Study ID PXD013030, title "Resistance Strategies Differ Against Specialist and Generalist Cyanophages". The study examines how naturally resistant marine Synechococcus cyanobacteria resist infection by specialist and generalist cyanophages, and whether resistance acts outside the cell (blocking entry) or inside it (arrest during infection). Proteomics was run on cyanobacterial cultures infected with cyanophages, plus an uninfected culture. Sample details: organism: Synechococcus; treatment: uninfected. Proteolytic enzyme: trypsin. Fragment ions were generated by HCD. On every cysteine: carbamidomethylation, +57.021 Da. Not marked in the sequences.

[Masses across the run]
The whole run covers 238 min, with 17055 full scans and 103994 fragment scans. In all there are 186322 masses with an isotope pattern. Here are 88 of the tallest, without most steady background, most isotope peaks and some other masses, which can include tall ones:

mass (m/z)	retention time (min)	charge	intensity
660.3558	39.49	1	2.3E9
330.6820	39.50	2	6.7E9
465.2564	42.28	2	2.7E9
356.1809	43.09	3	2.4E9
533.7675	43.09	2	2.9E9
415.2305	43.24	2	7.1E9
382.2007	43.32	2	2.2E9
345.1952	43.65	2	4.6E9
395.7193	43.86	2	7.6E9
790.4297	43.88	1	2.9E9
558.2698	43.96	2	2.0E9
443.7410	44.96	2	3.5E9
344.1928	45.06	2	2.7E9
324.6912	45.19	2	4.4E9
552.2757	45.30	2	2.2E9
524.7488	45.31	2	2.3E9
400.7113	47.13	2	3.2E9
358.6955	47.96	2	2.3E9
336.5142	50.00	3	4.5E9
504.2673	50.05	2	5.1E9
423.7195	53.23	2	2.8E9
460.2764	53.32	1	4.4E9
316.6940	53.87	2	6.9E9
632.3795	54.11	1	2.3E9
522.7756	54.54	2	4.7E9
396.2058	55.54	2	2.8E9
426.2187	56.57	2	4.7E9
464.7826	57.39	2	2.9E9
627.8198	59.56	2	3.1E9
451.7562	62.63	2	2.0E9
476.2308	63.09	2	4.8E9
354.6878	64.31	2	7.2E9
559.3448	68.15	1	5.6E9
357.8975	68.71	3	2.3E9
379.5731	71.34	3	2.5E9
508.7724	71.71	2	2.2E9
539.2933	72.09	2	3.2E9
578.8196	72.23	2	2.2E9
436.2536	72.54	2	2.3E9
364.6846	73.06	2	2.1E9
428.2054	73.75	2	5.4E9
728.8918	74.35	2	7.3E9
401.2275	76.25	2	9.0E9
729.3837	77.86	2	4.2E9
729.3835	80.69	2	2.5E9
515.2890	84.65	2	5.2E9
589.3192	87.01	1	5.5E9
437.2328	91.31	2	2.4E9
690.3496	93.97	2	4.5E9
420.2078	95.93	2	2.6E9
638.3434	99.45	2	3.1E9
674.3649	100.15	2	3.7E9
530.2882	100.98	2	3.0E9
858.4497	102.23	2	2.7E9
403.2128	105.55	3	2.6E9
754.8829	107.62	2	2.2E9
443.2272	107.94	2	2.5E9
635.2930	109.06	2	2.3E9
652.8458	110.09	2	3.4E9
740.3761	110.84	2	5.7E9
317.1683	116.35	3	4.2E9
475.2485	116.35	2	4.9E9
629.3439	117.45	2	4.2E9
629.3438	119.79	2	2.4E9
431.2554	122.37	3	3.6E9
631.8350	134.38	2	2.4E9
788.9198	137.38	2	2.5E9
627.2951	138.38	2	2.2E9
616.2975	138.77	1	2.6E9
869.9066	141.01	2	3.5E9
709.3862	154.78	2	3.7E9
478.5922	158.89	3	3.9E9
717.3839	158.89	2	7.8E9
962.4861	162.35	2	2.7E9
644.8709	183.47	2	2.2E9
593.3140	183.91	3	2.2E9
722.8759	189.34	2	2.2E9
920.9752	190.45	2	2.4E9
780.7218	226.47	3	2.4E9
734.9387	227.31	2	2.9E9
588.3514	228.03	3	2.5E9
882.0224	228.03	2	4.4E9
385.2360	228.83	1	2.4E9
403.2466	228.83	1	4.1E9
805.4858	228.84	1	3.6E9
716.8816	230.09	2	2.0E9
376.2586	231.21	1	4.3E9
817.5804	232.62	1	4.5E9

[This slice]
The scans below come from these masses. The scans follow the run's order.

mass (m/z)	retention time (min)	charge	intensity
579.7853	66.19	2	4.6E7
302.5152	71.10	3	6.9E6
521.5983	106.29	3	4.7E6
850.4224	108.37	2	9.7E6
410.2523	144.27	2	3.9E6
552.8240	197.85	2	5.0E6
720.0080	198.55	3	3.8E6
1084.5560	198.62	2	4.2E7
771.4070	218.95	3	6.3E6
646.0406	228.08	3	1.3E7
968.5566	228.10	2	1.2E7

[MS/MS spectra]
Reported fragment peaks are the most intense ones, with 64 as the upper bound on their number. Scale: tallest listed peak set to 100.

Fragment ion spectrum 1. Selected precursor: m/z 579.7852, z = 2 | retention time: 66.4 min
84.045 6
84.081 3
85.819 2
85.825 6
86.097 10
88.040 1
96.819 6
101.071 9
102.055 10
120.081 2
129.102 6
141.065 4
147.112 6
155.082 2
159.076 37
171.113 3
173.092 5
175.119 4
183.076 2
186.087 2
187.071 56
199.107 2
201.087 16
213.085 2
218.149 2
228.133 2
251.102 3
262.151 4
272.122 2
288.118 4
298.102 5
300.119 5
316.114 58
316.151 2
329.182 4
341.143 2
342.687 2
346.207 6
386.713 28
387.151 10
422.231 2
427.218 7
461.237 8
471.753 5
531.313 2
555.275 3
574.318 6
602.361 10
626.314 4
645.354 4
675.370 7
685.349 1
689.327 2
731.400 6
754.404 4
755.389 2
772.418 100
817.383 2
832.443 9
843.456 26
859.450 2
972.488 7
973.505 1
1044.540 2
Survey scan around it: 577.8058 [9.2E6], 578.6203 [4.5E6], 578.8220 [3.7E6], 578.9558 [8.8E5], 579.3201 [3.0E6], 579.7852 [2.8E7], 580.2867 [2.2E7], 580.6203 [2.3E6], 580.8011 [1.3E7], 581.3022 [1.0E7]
Explained peaks: 147.112 y1, 218.149 y2, 346.207 y3, 461.237 y4, 574.318 y5, 675.370 y6, 772.418 y7, 386.713 y7++, 843.456 y8, 422.231 y8++, 187.071 b2, 316.114 b3, 387.151 b4, 129.102 y1-H2O, 329.182 y3-NH3, 754.404 y7-H2O, 755.389 y7-NH3, 298.102 b3-H2O, 88.040 a1, 159.076 a2, 288.118 a3, 171.113 internal PT-CO, 173.092 internal AE-CO, 183.076 internal AE-H2O, 199.107 internal PT, 201.087 internal AE, 272.122 internal AEA, 427.218 internal PTLD, 555.275 internal PTLDQ, 626.314 internal PTLDQA, 84.045 imm. E-H2O, 84.081 imm. K-NH3, 86.097 imm. L/I, 101.071 imm. Q, 102.055 imm. E
Proposed peptides:
1) DAEAPTLDQAK (0.99)

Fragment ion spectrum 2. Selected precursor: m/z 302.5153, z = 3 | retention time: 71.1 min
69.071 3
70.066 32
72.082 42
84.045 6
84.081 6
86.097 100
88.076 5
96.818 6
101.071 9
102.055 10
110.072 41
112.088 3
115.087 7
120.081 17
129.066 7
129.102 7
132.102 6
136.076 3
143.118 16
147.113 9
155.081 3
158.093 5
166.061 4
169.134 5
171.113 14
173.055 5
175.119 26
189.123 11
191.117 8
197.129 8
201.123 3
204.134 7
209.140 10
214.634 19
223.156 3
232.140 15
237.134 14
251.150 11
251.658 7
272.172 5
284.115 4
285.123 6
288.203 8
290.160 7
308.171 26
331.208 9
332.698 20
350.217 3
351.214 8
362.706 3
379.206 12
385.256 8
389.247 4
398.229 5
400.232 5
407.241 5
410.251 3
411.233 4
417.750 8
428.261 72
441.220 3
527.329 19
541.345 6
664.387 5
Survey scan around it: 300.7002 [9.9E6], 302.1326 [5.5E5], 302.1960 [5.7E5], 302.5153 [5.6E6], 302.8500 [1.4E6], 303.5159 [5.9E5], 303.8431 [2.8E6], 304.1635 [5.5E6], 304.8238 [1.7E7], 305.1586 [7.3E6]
Explained peaks: 175.119 y1, 232.140 y2, 331.208 y3, 428.261 y4, 214.634 y4++, 527.329 y5, 664.387 y6, 332.698 y6++, 417.750 y8++, 129.066 b2, 379.206 b4, 158.093 y1-NH3, 410.251 y4-H2O, 411.233 y4-NH3, 101.071 a2, 351.214 a4, 143.118 internal GI-CO, 169.134 internal VP-CO, 171.113 internal GI, 197.129 internal VP, 209.140 internal HV-CO, 223.156 internal IH-CO, 237.134 internal HV, 251.150 internal IH, 308.171 internal GIH, 350.217 internal IHV, 407.241 internal GIHV, 70.066 imm. P, 72.082 imm. V, 86.097 imm. L/I, 110.072 imm. H, 112.088 imm. R-NH3
Proposed peptides:
1) AGIHVPVGR (0.99)

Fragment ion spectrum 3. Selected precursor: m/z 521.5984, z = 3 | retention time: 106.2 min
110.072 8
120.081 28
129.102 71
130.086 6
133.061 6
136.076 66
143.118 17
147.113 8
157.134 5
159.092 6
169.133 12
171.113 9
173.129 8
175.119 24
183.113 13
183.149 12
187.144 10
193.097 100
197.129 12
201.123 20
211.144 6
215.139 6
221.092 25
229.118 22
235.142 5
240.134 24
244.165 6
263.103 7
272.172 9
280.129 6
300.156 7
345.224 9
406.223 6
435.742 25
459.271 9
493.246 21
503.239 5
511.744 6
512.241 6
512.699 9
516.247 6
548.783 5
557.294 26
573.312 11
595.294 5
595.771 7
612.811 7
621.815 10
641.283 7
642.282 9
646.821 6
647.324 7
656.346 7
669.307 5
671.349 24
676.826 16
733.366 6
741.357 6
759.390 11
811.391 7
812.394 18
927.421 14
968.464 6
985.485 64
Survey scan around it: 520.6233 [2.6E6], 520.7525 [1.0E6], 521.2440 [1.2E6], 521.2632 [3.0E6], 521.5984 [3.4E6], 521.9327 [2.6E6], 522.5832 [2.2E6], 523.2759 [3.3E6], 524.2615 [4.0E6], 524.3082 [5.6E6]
Explained peaks: 175.119 y1, 345.224 y3, 459.271 y4, 573.312 y5, 759.390 y6, 985.485 y8, 493.246 y8++, 557.294 y9++, 621.815 y10++, 671.349 y11++, 221.092 b2, 968.464 y8-NH3, 548.783 y9-NH3++, 612.811 y10-H2O++, 656.346 b6-H2O, 193.097 a2, 143.118 internal GL-CO, 171.113 internal GL, 201.123 internal VE-CO, 229.118 internal VE, 136.076 imm. Y, 159.092 imm. W
Proposed peptides:
1) GYVEKPEWNNGLR isolated at M+1 (0.99)

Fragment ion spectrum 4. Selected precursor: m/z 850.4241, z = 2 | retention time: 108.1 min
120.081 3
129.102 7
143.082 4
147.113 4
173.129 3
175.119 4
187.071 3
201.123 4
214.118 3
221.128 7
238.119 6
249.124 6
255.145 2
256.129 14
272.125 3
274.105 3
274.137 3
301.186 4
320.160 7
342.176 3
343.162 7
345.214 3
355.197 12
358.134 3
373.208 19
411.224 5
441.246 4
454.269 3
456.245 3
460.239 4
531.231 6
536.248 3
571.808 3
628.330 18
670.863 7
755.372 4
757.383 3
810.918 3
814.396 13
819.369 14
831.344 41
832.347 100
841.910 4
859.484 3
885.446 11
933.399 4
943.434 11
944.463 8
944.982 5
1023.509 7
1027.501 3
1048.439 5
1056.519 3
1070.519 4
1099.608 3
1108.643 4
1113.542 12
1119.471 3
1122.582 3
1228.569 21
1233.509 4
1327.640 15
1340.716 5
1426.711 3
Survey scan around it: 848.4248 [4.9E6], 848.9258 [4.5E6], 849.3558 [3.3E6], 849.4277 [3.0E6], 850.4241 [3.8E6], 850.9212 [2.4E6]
Explained peaks: 147.113 y1, 460.239 y4, 628.330 y6, 757.383 y7, 814.396 y8, 943.434 y9, 1056.519 y10, 1113.542 y11, 1228.569 y12, 1426.711 y14, 274.137 b3, 373.208 b4, 1327.640 b14, 129.102 y1-H2O, 755.372 y15-H2O++, 256.129 b3-H2O, 355.197 b4-H2O, 454.269 b5-H2O, 345.214 a4, 841.910 precursor-NH3++, 272.125 internal VDG
Proposed peptides:
1) ATTVVDGLEGQ(deam)PASPEK (0.98)

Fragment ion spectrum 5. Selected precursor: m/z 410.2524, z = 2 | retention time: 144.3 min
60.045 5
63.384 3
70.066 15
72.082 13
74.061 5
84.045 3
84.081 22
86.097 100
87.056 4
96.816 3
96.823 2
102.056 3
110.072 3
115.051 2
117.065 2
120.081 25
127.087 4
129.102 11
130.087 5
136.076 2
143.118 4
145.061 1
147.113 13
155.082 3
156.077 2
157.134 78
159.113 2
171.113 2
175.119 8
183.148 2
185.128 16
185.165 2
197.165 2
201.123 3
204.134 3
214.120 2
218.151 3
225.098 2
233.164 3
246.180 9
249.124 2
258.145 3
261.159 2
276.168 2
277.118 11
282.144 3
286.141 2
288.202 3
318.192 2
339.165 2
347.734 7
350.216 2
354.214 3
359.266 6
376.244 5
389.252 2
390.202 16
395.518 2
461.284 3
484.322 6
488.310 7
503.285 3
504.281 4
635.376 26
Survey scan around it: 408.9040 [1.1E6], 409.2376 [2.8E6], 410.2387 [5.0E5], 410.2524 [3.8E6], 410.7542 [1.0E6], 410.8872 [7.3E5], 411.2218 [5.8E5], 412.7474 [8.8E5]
Explained peaks: 147.113 y1, 246.180 y2, 359.266 y3, 488.310 y4, 635.376 y5, 318.192 y5++, 185.128 b2, 129.102 y1-H2O, 130.087 y1-NH3, 157.134 a2, 233.164 internal LF-CO, 249.124 internal FE-CO, 261.159 internal LF, 277.118 internal FE, 390.202 internal LFE, 503.285 internal LFEL, 72.082 imm. V, 84.045 imm. E-H2O, 84.081 imm. K-NH3, 86.097 imm. L/I, 102.056 imm. E, 120.081 imm. F
Proposed peptides:
1) ALFELVK (0.98)

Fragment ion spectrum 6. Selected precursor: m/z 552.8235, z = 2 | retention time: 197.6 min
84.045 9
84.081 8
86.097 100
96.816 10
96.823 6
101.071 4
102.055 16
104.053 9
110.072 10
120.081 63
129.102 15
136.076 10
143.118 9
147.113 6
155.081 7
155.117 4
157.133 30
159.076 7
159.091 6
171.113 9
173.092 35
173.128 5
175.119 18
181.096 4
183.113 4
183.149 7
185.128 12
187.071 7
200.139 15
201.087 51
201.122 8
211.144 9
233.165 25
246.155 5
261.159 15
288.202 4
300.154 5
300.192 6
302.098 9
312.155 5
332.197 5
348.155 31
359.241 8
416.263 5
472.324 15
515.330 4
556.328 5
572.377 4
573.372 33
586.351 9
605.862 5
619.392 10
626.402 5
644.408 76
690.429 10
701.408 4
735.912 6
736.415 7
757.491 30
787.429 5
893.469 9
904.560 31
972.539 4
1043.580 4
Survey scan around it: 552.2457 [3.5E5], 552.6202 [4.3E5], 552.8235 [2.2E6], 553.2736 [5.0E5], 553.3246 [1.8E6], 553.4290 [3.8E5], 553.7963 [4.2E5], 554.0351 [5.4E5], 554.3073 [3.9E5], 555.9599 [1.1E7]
Explained peaks: 175.119 y1, 246.155 y2, 359.241 y3, 472.324 y4, 573.372 y5, 644.408 y6, 757.491 y7, 904.560 y8, 201.087 b2, 348.155 b3, 626.402 y6-H2O, 173.092 a2, 157.133 internal LA-CO, 185.128 internal LA, 233.165 internal FL-CO, 261.159 internal FL, 332.197 internal FLA, 84.045 imm. E-H2O, 86.097 imm. L/I, 102.055 imm. E, 120.081 imm. F
Proposed peptides:
1) AEFLATLLAR (0.99)

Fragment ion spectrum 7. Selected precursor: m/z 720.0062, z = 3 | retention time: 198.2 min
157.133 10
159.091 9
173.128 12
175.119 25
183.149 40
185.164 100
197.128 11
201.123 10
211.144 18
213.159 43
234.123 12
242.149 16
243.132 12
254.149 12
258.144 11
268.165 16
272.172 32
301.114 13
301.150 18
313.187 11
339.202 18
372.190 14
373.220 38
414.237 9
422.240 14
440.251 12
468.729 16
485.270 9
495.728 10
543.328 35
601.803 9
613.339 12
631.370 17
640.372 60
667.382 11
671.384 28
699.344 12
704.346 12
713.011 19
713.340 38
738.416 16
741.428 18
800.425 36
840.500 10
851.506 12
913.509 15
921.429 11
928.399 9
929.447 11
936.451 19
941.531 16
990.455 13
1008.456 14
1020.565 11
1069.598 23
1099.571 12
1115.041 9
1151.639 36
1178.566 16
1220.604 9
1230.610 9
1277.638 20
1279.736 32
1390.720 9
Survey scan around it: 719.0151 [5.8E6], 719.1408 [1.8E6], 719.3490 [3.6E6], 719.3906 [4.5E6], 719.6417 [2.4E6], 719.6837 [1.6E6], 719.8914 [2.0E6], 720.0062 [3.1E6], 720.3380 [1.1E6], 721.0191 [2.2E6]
Explained peaks: 175.119 y1, 272.172 y2, 373.220 y3, 543.328 y5, 671.384 y6, 800.425 y7, 913.509 y8, 1099.571 y10, 1230.610 y11, 929.447 y18++, 301.114 b3, 928.399 b10
Proposed peptides:
1) GDQPSTDAGVMDALEQGLTPR (0.99)

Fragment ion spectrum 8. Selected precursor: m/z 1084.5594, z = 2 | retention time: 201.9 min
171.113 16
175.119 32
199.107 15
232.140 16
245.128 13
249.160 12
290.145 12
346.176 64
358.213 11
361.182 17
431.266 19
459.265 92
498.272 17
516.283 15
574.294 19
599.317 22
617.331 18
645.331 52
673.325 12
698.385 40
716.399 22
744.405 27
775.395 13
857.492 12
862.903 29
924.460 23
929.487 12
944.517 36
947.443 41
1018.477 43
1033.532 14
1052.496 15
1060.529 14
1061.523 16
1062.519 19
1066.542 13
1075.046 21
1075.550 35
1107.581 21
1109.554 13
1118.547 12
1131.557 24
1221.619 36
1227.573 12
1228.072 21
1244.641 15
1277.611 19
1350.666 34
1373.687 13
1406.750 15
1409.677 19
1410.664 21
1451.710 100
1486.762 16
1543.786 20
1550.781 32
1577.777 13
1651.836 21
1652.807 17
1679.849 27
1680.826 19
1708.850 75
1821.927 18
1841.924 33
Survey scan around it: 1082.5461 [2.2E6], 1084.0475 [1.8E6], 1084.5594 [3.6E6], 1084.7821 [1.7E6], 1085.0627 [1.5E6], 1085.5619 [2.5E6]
Explained peaks: no ion series assigned
Proposed peptides: no reliable match

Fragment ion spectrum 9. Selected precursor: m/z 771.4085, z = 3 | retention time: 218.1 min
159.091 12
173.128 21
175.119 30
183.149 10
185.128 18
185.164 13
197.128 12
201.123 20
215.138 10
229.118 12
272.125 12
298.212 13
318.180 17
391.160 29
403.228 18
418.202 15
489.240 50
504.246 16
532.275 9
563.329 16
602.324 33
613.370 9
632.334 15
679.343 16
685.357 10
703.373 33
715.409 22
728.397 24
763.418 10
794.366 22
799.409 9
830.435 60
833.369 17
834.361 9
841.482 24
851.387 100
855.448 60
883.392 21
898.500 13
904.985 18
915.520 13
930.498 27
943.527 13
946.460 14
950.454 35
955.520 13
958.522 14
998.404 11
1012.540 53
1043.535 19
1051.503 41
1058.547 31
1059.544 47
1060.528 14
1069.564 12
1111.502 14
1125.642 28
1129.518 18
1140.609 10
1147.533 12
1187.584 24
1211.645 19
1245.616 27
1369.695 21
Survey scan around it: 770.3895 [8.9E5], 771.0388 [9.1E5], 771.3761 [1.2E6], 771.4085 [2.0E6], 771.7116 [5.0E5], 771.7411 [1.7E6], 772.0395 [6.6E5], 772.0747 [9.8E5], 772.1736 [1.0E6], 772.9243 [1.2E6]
Explained peaks: 175.119 y1, 418.202 y3, 489.240 y4, 602.324 y5, 715.409 y6, 830.435 y7, 943.527 y8, 1058.547 y9, 1187.584 y10, 679.343 y12++, 613.370 b5, 728.397 b6, 841.482 b7, 898.500 b8, 955.520 b9, 1012.540 b10, 1125.642 b11, 1369.695 b13, 685.357 b13++, 799.409 b15++, 1069.564 b20++, 1060.528 b20-H2O++
Proposed peptides:
1) RTEILDLGGGLEDIDLIANER (0.99)
Probable co-eluting peptide: ALLWENLATQLDR, charge 2, m/z 771.92; its peaks: 185.128 b2, 298.212 b3, 403.228 y3, 632.334 y5, 703.373 y6, 930.498 y8, 1059.544 y9, 1140.609 b10, 1245.616 y10

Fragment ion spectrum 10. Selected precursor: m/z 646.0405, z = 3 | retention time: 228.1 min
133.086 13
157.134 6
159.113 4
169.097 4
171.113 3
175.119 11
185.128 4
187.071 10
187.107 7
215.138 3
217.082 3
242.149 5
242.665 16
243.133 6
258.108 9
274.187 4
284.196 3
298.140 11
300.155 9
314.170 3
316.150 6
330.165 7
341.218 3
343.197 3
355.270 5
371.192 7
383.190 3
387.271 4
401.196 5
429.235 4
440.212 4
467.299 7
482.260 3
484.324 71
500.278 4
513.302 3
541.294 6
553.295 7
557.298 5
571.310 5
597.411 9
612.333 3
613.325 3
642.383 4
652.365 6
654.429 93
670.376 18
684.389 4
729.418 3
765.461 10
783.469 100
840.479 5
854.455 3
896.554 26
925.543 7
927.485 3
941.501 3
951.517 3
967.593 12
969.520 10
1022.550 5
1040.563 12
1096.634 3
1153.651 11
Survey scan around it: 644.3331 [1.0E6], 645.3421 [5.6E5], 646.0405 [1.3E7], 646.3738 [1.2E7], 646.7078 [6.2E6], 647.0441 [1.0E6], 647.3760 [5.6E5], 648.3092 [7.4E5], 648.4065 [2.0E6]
Explained peaks: 175.119 y1, 274.187 y2, 387.271 y3, 484.324 y4, 242.665 y4++, 597.411 y5, 654.429 y6, 896.554 y8, 967.593 y9, 1096.634 y10, 187.107 b2, 316.150 b3, 429.235 b4, 670.376 b7, 840.479 b9, 969.520 b10, 1040.563 b11, 1153.651 b12, 467.299 y4-NH3, 169.097 b2-H2O, 298.140 b3-H2O, 482.260 b5-H2O, 652.365 b7-H2O, 951.517 b10-H2O, 1022.550 b11-H2O, 159.113 a2, 642.383 a7, 157.134 internal LA-CO, 171.113 internal GL, 185.128 internal LA, 187.071 internal GE, 215.138 internal EL-CO, 217.082 internal SE, 242.149 internal LAG, 243.133 internal EL, 258.108 internal GEA, 284.196 internal GLL, 300.155 internal LGE, 314.170 internal ELA, 330.165 internal SEL, 341.218 internal GLLG, 371.192 internal ELAG
Proposed peptides:
1) VSELAGLLGEAIEGLPLVR (0.99)

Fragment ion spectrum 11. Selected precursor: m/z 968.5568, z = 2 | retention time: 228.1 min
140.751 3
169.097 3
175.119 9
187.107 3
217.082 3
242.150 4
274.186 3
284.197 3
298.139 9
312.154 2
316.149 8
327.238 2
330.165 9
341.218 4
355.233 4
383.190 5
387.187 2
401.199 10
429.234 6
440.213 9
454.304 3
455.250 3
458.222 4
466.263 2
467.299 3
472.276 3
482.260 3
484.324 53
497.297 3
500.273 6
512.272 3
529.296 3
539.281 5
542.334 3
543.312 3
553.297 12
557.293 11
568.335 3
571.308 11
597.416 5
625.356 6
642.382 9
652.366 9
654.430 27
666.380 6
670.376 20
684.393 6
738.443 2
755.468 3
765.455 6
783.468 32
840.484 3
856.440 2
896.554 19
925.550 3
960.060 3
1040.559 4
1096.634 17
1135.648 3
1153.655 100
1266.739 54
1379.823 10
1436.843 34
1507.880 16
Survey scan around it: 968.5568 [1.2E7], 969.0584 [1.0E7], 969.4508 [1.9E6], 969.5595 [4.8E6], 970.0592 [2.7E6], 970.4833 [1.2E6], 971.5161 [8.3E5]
Same neutral mass as scan 10, in a different charge state and at about the same time. The peaks in common include scan 10's b11, b12, y1, y2, y4, y6, y8 and y10.
Explained peaks: 175.119 y1, 274.186 y2, 484.324 y4, 654.430 y6, 896.554 y8, 1096.634 y10, 1266.739 y12, 1379.823 y13, 1436.843 y14, 1507.880 y15, 187.107 b2, 316.149 b3, 429.234 b4, 500.273 b5, 557.293 b6, 670.376 b7, 840.484 b9, 1040.559 b11, 1153.655 b12, 467.299 y4-NH3, 625.356 y12-NH3++, 169.097 b2-H2O, 298.139 b3-H2O, 482.260 b5-H2O, 539.281 b6-H2O, 652.366 b7-H2O, 765.455 b8-H2O, 472.276 a5, 529.296 a6, 642.382 a7, 217.082 internal SE, 242.150 internal LAG, 284.197 internal GLL, 312.154 internal SEL-H2O, 330.165 internal SEL, 341.218 internal GLLG, 355.233 internal LAGL, 401.199 internal SELA
Proposed peptides:
1) VSELAGLLGEAIEGLPLVR (0.99)

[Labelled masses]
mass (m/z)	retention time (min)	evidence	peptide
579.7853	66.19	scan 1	DAEAPTLDQAK
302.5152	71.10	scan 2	AGIHVPVGR
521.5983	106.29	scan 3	GYVEKPEWNNGLR isolated at M+1
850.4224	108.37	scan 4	ATTVVDGLEGQ(deam)PASPEK
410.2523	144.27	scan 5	ALFELVK
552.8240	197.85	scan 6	AEFLATLLAR
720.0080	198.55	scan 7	GDQPSTDAGVMDALEQGLTPR
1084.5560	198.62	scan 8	unlabelled
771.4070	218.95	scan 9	RTEILDLGGGLEDIDLIANER
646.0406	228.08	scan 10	VSELAGLLGEAIEGLPLVR
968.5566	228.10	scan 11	VSELAGLLGEAIEGLPLVR